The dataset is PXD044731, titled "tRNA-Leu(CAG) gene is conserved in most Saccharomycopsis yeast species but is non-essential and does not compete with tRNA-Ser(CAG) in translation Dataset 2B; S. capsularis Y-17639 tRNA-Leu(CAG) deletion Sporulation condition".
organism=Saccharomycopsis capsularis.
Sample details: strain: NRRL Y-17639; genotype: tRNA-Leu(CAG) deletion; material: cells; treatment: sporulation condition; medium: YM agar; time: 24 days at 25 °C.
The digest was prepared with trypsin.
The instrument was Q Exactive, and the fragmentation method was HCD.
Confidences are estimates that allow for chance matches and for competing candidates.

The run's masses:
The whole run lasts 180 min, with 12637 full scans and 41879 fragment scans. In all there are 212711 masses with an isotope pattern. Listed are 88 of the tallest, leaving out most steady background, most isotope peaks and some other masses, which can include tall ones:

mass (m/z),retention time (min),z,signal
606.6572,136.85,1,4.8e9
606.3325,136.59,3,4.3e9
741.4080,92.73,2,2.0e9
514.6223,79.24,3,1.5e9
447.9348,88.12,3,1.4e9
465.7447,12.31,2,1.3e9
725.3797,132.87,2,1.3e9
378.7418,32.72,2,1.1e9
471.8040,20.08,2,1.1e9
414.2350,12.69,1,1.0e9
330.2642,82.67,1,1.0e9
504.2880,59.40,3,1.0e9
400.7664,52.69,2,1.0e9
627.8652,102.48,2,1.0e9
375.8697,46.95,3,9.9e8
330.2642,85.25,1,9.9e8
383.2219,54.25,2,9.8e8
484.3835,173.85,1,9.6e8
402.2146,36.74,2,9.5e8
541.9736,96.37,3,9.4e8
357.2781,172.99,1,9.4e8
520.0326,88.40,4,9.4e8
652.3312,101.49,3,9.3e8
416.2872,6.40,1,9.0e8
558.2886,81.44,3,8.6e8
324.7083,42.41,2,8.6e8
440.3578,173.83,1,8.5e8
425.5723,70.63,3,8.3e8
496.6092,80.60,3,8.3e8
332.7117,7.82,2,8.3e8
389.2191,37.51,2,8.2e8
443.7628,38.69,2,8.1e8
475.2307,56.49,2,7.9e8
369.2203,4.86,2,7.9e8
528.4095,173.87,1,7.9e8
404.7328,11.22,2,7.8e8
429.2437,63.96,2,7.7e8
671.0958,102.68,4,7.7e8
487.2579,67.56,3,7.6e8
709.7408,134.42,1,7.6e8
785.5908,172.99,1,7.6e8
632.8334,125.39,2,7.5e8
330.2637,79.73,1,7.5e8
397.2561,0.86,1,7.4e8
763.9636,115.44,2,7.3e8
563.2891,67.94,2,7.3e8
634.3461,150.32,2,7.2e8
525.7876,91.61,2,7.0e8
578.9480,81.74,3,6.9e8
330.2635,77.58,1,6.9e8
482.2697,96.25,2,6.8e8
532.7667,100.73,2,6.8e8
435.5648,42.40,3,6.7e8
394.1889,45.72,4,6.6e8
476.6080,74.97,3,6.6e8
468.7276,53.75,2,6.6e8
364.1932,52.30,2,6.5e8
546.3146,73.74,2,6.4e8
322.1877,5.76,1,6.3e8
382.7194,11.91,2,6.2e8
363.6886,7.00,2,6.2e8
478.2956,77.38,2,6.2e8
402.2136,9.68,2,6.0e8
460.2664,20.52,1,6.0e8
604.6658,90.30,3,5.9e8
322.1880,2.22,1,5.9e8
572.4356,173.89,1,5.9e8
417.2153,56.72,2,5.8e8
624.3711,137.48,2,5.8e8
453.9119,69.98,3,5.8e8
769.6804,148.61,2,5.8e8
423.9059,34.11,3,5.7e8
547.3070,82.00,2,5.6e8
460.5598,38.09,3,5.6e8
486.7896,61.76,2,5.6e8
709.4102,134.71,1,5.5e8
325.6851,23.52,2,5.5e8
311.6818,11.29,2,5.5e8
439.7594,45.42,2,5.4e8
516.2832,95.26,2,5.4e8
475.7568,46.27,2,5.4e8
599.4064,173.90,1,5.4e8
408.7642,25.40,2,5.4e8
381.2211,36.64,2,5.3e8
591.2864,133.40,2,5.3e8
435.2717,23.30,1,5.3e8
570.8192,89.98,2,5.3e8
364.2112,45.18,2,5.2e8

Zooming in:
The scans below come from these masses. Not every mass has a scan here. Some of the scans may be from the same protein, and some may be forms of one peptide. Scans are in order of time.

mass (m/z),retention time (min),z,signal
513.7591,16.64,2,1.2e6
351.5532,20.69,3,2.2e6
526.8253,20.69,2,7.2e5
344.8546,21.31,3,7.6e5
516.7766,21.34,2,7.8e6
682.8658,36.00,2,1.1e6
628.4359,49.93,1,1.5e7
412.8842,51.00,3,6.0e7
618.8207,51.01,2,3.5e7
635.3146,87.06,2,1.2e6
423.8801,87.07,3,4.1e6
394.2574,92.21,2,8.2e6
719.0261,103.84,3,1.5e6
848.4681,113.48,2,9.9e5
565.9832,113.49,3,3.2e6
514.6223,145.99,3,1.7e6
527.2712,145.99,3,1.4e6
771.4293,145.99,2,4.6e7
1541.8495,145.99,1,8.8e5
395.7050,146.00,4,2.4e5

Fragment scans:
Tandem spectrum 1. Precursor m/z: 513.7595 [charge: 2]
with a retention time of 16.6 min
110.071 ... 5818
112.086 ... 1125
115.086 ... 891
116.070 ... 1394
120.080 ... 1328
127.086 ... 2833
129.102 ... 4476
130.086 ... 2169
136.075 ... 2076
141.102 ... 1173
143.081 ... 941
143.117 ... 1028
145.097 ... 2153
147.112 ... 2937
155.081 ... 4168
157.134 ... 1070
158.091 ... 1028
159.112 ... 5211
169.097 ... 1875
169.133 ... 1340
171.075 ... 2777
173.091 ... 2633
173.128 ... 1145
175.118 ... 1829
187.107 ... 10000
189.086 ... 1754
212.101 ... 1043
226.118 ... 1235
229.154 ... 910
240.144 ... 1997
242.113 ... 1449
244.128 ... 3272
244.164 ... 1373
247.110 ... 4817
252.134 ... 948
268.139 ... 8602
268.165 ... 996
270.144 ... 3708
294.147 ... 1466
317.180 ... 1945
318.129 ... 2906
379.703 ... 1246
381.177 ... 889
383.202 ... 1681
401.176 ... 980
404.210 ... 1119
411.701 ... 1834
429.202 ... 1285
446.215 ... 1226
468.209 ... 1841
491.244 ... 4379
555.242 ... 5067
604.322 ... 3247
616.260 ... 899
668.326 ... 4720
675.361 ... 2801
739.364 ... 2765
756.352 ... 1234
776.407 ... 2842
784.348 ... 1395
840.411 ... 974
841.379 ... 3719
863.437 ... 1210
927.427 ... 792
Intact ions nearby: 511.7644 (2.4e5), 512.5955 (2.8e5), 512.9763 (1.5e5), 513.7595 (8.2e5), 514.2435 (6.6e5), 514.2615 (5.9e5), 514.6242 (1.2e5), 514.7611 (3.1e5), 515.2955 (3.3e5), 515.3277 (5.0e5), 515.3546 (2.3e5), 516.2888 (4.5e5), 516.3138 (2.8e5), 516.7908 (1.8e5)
Proposed peptide: VSTALSSSM(ox)K
Match probability: 99%
Close rivals: -
Fragment annotation:
y1: 147.11
y2: 294.15
y3: 381.18
y4: 468.21
y5: 555.24
y6: 668.33
y7: 739.36
y8: 840.41
b2: 187.11
y1-H2O: 129.10
y1-NH3: 130.09
y3-CH4SO: 317.18
y4-CH4SO: 404.21
y5-CH4SO: 491.24
y7-CH4SO: 675.36
y8-CH4SO: 776.41
y8-H2O++: 411.70
b2-H2O: 169.10
b3-H2O: 270.14
a2: 159.11

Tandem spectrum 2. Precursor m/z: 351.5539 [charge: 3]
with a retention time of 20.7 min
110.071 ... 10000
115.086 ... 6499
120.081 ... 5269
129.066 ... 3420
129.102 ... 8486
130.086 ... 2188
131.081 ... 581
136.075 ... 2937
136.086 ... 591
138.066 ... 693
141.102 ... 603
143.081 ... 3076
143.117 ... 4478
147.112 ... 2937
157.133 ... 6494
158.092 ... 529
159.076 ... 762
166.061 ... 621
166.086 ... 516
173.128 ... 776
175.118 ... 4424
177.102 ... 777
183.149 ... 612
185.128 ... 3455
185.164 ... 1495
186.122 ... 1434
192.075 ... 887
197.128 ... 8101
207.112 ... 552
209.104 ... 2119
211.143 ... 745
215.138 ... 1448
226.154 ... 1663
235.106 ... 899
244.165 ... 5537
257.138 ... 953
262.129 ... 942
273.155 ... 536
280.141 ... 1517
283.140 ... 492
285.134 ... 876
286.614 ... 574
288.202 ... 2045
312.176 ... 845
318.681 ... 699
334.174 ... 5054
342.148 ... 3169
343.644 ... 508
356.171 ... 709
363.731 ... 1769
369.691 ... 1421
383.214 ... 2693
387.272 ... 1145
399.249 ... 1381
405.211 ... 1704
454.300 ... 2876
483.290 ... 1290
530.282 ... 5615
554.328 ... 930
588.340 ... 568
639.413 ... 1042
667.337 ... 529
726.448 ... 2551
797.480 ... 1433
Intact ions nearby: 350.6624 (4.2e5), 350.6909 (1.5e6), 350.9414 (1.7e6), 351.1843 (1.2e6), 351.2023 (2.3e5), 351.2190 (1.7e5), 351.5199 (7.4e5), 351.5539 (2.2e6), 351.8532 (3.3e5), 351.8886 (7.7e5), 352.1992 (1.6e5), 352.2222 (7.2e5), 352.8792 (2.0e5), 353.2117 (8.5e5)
Proposed peptide: AALASGKPLPK
Match probability: 99%
Close rivals: -
Fragment annotation:
y1: 147.11
y2: 244.17
y4: 454.30
y6: 639.41
y7: 726.45
y7++: 363.73
y8: 797.48
y8++: 399.25
b2: 143.08
y1-H2O: 129.10
y1-NH3: 130.09
y2-H2O: 226.15
a2: 115.09
int SGK: 273.16

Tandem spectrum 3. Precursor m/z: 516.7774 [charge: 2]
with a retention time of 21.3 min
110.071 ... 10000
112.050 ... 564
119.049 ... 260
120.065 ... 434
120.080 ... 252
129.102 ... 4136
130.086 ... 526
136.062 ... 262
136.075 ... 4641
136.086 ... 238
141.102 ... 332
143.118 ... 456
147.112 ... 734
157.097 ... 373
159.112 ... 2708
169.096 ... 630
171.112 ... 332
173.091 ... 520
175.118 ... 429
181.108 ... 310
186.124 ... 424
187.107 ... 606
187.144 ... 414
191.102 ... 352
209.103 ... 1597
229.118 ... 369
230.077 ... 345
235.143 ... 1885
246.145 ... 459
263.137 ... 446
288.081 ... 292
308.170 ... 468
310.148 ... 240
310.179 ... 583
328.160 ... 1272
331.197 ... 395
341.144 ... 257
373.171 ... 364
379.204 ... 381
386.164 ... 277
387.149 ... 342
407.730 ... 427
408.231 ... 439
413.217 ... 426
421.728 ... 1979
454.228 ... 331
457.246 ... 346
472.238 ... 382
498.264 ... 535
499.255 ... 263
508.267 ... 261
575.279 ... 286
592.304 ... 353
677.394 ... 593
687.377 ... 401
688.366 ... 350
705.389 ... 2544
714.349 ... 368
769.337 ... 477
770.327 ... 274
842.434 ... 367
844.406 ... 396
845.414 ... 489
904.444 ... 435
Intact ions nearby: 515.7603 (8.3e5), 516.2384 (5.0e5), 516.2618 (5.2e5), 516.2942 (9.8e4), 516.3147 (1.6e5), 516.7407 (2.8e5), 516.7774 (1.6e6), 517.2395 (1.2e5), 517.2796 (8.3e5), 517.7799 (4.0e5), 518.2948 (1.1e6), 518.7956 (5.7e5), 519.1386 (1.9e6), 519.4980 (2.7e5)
Proposed peptide: KGSYVGIHAT
Match probability: 99%
Close rivals: -
Fragment annotation:
y1: 120.07
y2: 191.10
y3: 328.16
y5: 498.26
y9: 904.44
b2: 186.12
b6: 592.30
b7: 705.39
b8++: 421.73
b9++: 457.25
y2-H2O: 173.09
y3-H2O: 310.15
b2-NH3: 169.10
b6-NH3: 575.28
b7-H2O: 687.38
b7-NH3: 688.37
b8-NH3++: 413.22
a7: 677.39
precursor-NH3++: 508.27
int VG-CO: 129.10
int GI-CO: 143.12
int VG: 157.10
int GI: 171.11
int HA-CO: 181.11
int HA: 209.10
int YV-CO: 235.14
int YV: 263.14
int GIH: 308.17
int GIHA: 379.20
imm(H): 110.07
imm(Y): 136.08

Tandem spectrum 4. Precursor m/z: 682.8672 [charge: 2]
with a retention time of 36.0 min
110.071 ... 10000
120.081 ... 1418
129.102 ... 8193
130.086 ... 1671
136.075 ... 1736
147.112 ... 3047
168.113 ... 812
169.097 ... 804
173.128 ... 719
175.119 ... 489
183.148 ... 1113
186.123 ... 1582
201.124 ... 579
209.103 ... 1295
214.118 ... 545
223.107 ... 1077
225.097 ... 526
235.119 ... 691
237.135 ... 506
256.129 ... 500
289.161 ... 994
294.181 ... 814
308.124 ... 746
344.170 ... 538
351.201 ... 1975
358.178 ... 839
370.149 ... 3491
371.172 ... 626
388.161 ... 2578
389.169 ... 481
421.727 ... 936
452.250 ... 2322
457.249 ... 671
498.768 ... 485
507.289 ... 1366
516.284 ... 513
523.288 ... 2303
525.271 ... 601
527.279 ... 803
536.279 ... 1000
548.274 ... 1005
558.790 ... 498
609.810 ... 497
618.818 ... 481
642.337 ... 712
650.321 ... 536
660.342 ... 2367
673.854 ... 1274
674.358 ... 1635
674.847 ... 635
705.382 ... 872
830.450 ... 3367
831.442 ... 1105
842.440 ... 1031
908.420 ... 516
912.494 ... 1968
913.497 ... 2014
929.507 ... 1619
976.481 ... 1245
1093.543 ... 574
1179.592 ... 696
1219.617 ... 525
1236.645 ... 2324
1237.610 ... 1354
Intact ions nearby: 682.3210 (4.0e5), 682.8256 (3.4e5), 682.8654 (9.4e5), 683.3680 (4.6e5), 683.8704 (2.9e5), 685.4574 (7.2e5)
Relative to scan 3, this peptide measures about 332.18 Da heavier. Shared peaks include scan 3's b2, b7, b8++ and b9++. Shifted by that mass: that scan's y1 to 452.25 (y4 here), y2 to 523.29 (y5 here), y3 to 660.34 (y6 here), y5 to 830.45 (y8 here), y9 to 1236.65 (y12 here).
Proposed peptide: KGSYVGIHATGFK
Match probability: 99%
Close rivals: -
Fragment annotation:
y1: 147.11
y2: 294.18
y3: 351.20
y4: 452.25
y5: 523.29
y6: 660.34
y8: 830.45
y9: 929.51
y12: 1236.65
y12++: 618.82
b2: 186.12
b7: 705.38
b8: 842.44
b8++: 421.73
b9: 913.50
b9++: 457.25
b11++: 536.28
b12++: 609.81
y1-H2O: 129.10
y1-NH3: 130.09
y6-H2O: 642.34
y9-NH3: 912.49
y12-NH3: 1219.62
b2-H2O: 168.11
b2-NH3: 169.10
b3-NH3: 256.13
b10-H2O++: 498.77
b11-H2O++: 527.28
precursor-H2O++: 673.85
precursor-NH3++: 674.36
int HA: 209.10
int GSY: 308.12
imm(H): 110.07
imm(F): 120.08
imm(Y): 136.08

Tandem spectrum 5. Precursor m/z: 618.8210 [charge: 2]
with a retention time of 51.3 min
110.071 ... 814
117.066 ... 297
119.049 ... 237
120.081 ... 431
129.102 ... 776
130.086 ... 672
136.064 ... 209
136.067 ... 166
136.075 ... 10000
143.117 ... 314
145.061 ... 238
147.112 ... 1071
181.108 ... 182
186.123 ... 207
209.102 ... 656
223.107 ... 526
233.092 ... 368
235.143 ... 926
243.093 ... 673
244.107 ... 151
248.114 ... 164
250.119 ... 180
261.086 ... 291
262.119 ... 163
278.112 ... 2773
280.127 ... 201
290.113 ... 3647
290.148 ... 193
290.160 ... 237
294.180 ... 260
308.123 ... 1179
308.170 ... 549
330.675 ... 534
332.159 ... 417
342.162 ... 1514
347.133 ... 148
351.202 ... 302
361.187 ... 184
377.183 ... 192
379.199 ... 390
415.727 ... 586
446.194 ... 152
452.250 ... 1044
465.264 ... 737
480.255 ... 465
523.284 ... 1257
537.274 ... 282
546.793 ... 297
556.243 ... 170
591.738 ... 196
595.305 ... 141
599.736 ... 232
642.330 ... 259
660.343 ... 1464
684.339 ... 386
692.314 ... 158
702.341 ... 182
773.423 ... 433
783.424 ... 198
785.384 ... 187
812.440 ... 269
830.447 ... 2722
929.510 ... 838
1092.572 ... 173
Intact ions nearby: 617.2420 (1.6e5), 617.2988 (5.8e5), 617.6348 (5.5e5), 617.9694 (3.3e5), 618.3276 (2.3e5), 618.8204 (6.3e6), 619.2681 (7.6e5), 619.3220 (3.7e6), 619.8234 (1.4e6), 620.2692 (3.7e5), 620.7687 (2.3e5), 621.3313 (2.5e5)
Against scan 4, the neutral mass is about 128.09 Da lighter. The peaks in common include scan 4's y1, y2, y3, y4, y5, y6, y8 and y9.
Proposed peptide: GSYVGIHATGFK
Match probability: 99%
Close rivals: -
Fragment annotation:
y1: 147.11
y2: 294.18
y3: 351.20
y4: 452.25
y5: 523.28
y6: 660.34
y6++: 330.68
y7: 773.42
y8: 830.45
y8++: 415.73
y9: 929.51
y9++: 465.26
y10: 1092.57
y10++: 546.79
b2: 145.06
b3: 308.12
b8: 785.38
y1-H2O: 129.10
y1-NH3: 130.09
y6-H2O: 642.33
y8-H2O: 812.44
b3-H2O: 290.11
b5-H2O: 446.19
a2: 117.07
a3: 280.13
int HA-CO: 181.11
int HA: 209.10
int GIH: 308.17
int ATGF: 377.18
imm(H): 110.07
imm(F): 120.08
imm(Y): 136.08

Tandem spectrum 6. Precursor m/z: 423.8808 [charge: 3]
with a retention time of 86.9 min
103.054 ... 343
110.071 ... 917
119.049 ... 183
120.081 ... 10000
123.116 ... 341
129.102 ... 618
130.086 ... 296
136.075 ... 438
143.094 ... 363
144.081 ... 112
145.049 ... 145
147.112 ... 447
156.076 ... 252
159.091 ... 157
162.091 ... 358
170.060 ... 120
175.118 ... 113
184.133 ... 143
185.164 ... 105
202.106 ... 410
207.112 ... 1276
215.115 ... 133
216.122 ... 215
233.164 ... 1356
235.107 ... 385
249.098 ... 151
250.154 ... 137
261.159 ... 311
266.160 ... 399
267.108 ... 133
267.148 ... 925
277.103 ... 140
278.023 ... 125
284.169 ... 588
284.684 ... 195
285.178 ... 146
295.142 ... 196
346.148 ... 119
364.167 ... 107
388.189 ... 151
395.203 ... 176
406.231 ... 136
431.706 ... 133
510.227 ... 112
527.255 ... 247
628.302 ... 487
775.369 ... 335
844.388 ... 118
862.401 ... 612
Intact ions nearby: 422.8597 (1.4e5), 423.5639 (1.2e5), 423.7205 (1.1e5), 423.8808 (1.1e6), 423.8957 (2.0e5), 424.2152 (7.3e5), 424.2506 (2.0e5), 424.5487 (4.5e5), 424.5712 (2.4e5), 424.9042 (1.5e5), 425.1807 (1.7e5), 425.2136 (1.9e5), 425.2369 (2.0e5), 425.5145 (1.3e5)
Proposed peptide: LFFSFTNEHK
Match probability: 99%
Close rivals: -
Fragment annotation:
y1: 147.11
y2: 284.17
y3++: 207.11
y4: 527.26
y5: 628.30
y6: 775.37
y6++: 388.19
y7: 862.40
y7++: 431.71
b2: 261.16
y1-H2O: 129.10
y1-NH3: 130.09
y2-H2O: 266.16
y3-H2O: 395.20
y4-NH3: 510.23
y7-H2O: 844.39
a2: 233.16
int FS: 235.11
int EH-H2O: 249.10
int EH: 267.11
int FF-CO: 267.15
int FF: 295.14
imm(H): 110.07
imm(F): 120.08

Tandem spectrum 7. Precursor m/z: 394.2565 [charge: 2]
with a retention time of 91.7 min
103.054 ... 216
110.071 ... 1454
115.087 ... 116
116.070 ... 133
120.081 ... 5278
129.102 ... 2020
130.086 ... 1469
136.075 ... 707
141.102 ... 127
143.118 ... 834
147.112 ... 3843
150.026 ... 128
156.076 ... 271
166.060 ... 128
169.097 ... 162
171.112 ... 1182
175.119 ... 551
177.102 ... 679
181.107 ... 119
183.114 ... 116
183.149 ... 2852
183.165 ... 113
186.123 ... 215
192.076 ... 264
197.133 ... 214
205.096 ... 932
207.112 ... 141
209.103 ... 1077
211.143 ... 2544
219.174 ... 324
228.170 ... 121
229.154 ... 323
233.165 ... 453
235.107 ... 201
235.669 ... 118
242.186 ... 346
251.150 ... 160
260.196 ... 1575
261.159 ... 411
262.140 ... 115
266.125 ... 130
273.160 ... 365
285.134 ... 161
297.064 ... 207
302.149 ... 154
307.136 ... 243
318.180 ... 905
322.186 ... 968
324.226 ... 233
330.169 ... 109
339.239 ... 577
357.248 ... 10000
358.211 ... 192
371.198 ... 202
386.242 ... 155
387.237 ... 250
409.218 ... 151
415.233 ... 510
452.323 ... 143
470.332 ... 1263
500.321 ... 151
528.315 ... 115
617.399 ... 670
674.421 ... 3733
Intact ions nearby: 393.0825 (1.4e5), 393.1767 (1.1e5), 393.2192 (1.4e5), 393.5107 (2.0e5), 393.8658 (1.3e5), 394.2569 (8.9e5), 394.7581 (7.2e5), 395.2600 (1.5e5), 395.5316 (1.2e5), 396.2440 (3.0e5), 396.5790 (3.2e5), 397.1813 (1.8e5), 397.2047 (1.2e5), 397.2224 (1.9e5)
Proposed peptide: IGFLPLK
Match probability: 99%
Close rivals: -
Fragment annotation:
y1: 147.11
y2: 260.20
y3: 357.25
y4: 470.33
y4++: 235.67
y5: 617.40
y6: 674.42
b2: 171.11
b3: 318.18
b5: 528.32
y1-H2O: 129.10
y1-NH3: 130.09
y2-H2O: 242.19
y3-H2O: 339.24
y4-H2O: 452.32
a2: 143.12
a5: 500.32
int GF-CO: 177.10
int LP-CO: 183.15
int GF: 205.10
int LP: 211.14
int FL-CO: 233.17
int FL: 261.16
int LPL: 324.23
int FLP: 358.21
int GFLP: 415.23
imm(F): 120.08

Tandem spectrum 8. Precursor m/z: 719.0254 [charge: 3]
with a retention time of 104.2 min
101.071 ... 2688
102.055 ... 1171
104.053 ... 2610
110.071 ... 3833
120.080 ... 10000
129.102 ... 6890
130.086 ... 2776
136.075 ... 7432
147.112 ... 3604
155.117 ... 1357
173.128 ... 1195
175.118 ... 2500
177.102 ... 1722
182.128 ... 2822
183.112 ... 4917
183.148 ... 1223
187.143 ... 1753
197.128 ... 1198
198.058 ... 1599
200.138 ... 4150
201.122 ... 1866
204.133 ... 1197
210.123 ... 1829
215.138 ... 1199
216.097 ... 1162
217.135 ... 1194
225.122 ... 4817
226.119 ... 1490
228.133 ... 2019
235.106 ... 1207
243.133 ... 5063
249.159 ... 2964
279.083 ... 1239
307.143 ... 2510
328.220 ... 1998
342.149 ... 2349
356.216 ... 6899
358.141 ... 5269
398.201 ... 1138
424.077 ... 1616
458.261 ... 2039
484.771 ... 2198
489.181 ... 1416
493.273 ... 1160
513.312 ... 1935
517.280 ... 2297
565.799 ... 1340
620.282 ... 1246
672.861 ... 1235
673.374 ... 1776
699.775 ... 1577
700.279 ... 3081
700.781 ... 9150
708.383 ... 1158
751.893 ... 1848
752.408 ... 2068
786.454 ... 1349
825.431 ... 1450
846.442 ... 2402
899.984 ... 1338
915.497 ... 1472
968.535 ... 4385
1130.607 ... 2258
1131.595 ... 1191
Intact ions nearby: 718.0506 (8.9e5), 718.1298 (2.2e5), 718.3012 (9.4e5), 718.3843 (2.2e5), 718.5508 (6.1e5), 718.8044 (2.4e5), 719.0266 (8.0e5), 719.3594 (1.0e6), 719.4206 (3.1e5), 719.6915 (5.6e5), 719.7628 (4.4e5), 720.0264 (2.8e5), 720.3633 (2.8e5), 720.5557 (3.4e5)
Proposed peptide: QVM(ox)MFSATLSQEIRPIC(cam)K
Match probability: 60%
Close rivals: QVMM(ox)FSATLSQEIRPIC(cam)K (prob. 40%)
These differ only in where the modification sits.
Fragment annotation for the first candidate:
y1: 147.11
y2: 307.14
y4: 517.28
y5: 673.37
y6: 786.45
y7: 915.50
y7++: 458.26
y9: 1130.61
y9++: 565.80
y11++: 672.86
y12++: 708.38
y13++: 751.89
y14++: 825.43
b2: 228.13
y1-H2O: 129.10
y1-NH3: 130.09
b2-H2O: 210.12
b3-NH3: 358.14
b4-NH3: 489.18
a1: 101.07
a2: 200.14
imm(E): 102.06
imm(M): 104.05
imm(F): 120.08

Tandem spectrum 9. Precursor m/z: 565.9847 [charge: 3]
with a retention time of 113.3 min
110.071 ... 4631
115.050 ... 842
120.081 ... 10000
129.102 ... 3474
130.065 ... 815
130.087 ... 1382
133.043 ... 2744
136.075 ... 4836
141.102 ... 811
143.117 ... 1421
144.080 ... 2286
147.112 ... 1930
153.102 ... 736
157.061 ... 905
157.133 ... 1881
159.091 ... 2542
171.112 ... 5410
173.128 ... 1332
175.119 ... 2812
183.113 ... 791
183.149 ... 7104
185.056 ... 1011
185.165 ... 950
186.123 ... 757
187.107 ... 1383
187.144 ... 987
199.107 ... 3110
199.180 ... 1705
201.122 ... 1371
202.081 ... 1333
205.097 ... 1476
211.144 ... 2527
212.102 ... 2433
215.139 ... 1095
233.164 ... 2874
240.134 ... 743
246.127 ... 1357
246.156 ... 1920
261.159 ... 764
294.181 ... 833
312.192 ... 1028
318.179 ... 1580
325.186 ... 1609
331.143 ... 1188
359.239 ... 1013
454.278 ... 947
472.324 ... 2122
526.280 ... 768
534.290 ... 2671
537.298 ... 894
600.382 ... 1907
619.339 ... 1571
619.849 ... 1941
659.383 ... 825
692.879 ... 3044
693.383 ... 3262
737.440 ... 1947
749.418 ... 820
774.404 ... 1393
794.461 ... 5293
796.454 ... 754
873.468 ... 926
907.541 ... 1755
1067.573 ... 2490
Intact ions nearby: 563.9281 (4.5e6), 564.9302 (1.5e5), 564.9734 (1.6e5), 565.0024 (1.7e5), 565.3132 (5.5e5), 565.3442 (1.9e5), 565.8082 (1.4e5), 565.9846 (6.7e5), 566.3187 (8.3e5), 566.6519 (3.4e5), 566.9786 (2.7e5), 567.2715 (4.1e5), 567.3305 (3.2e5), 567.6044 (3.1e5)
Proposed peptide: TPIFGIC(cam)LGHQLIAR
Match probability: 99%
Close rivals: -
Fragment annotation:
y1: 175.12
y2: 246.16
y3: 359.24
y4: 472.32
y5: 600.38
y6: 737.44
y7: 794.46
y8: 907.54
y8++: 454.28
y9: 1067.57
y9++: 534.29
y11++: 619.34
y12++: 692.88
y13++: 749.42
b2: 199.11
b3: 312.19
b3-H2O: 294.18
a2: 171.11
int PI-CO: 183.15
int FG: 205.10
int PI: 211.14
int IF-CO: 233.16
int IF: 261.16
int IFG: 318.18
int GIC(cam): 331.14
imm(H): 110.07
imm(F): 120.08
imm(C(cam)): 133.04
y12++ M+1: 693.38

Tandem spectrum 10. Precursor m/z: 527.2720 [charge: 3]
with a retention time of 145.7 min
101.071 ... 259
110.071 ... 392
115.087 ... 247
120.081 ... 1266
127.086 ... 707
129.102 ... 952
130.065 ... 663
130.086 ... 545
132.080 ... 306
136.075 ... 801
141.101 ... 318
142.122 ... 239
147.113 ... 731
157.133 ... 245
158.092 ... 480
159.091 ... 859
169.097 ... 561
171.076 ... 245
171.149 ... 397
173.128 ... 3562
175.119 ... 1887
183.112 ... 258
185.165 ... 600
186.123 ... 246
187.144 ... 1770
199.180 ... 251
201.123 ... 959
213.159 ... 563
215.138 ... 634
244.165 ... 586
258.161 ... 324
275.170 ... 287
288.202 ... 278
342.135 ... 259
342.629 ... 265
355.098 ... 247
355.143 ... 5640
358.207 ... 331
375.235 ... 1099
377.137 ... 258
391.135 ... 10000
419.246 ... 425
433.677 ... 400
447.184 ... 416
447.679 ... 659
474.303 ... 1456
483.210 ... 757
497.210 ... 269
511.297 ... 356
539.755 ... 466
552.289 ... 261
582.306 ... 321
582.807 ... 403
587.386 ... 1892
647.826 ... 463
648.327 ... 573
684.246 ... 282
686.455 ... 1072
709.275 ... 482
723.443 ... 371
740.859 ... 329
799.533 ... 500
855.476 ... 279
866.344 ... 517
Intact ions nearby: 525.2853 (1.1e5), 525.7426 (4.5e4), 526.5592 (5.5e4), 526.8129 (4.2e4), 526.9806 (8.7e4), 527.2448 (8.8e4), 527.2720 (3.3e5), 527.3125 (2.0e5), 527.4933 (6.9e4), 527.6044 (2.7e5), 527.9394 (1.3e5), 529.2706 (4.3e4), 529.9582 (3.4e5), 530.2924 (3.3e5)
Proposed peptide: VWMGPGDIVLVSLR, carrying a calcium ion in place of two protons (+37.947 Da) at an undetermined site
Match probability: 90%
Close rivals: -
Fragment annotation:
y1: 175.12
y2: 288.20
y3: 375.24
y4: 474.30
y5: 587.39
y6: 686.46
y7: 799.53
y11++: 582.31
y12++: 647.83
y13++: 740.86
y1-NH3: 158.09
y3-NH3: 358.21
a2: 258.16
imm(W): 159.09
y11++ M+1: 582.81
y12++ M+1: 648.33

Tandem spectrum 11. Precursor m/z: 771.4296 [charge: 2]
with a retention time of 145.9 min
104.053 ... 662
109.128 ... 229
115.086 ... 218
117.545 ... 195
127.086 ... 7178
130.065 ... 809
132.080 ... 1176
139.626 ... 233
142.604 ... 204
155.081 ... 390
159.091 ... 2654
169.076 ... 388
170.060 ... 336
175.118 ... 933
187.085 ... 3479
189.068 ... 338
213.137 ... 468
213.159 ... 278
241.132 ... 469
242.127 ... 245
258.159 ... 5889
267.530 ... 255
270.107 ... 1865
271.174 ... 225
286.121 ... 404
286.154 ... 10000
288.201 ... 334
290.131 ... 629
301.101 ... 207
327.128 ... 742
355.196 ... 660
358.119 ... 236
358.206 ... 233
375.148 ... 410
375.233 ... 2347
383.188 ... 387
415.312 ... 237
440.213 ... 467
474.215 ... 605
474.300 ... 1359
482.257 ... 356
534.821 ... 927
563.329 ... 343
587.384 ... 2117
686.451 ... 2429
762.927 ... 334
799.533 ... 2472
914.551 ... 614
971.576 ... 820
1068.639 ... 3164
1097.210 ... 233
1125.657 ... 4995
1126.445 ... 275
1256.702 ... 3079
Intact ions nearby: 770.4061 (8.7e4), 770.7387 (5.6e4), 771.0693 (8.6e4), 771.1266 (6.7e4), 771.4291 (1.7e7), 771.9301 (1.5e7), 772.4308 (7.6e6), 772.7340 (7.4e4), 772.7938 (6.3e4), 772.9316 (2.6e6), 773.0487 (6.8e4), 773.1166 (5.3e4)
Relative to scan 10, the neutral mass is about 37.95 Da lighter. Shared peaks include scan 10's y1, y2, y3, y4, y5, y6 and y7. Moved by the same mass, divided by the ion's charge: scan 10's y11++ to 563.33.
Proposed peptide: VWMGPGDIVLVSLR
Match probability: 99%
Close rivals: -
Fragment annotation:
y1: 175.12
y2: 288.20
y3: 375.23
y4: 474.30
y5: 587.38
y6: 686.45
y7: 799.53
y8: 914.55
y9: 971.58
y10: 1068.64
y10++: 534.82
y11: 1125.66
y11++: 563.33
y12: 1256.70
b2: 286.15
b4: 474.22
y2-NH3: 271.17
y3-NH3: 358.21
a2: 258.16
int GP-CO: 127.09
int GP: 155.08
int MG: 189.07
int IV: 213.16
int PGD: 270.11
int MGP: 286.12
int GPGD: 327.13
int WMG: 375.15
int PGDI: 383.19
int PGDIV: 482.26
imm(M): 104.05
imm(W): 159.09

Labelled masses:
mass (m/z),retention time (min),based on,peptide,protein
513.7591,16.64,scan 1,VSTALSSSM(ox)K,Pyrimidine-specific carbamoyl phosphate synthase-aspartate carbamoyl transferase (A0AAV5QM84)
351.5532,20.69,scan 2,AALASGKPLPK,U3 small nucleolar ribonucleoprotein protein IMP4 (A0AAV5QDS3)
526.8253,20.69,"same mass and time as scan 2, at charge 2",AALASGKPLPK,U3 small nucleolar ribonucleoprotein protein IMP4 (A0AAV5QDS3)
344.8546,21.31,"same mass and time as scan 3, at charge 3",KGSYVGIHAT,RNA helicase (A0AAV5QSS6)
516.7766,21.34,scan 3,KGSYVGIHAT,RNA helicase (A0AAV5QSS6)
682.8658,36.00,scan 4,KGSYVGIHATGFK,RNA helicase (A0AAV5QSS6)
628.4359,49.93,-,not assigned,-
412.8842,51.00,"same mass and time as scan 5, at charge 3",GSYVGIHATGFK,RNA helicase (A0AAV5QSS6)
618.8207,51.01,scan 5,GSYVGIHATGFK,RNA helicase (A0AAV5QSS6)
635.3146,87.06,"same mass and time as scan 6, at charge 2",LFFSFTNEHK,HECT-type E3 ubiquitin transferase (A0AAV5QJ87)
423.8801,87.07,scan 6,LFFSFTNEHK,HECT-type E3 ubiquitin transferase (A0AAV5QJ87)
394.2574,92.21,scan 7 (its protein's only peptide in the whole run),IGFLPLK,"Alpha-1,6-mannosyltransferase (A0AAV5QX60) (rests on one peptide)"
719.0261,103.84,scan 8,QVM(ox)MFSATLSQEIRPIC(cam)K (site uncertain),RNA helicase (A0AAV5QSS6)
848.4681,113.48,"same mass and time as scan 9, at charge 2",TPIFGIC(cam)LGHQLIAR,Pyrimidine-specific carbamoyl phosphate synthase-aspartate carbamoyl transferase (A0AAV5QM84)
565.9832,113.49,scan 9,TPIFGIC(cam)LGHQLIAR,Pyrimidine-specific carbamoyl phosphate synthase-aspartate carbamoyl transferase (A0AAV5QM84)
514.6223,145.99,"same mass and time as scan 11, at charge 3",VWMGPGDIVLVSLR,S1-like domain-containing protein (A0AAV5QRG9)
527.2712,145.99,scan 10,"VWMGPGDIVLVSLR and a calcium ion in place of two protons (+37.947 Da), position not fixed by the fragments",S1-like domain-containing protein (A0AAV5QRG9)
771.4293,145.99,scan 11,VWMGPGDIVLVSLR,S1-like domain-containing protein (A0AAV5QRG9)
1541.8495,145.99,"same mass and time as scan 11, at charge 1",VWMGPGDIVLVSLR,S1-like domain-containing protein (A0AAV5QRG9)
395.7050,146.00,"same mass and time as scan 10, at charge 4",VWMGPGDIVLVSLR + a calcium ion in place of two protons (+37.947 Da) (site open),S1-like domain-containing protein (A0AAV5QRG9)

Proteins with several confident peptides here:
- Scans 1 and 9: 2 peptides of Pyrimidine-specific carbamoyl phosphate synthase-aspartate carbamoyl transferase (DASC09_030610, A0AAV5QM84, Saccharomycopsis crataegensis). These scans cover residues 293-307 and 792-801 of its 1884 residues.
- Scans 3, 4, 5 and 8: 4 peptides of RNA helicase (DASC09_051040, A0AAV5QSS6, Saccharomycopsis crataegensis). These scans cover residues 41-53 and 230-247 of its 434 residues.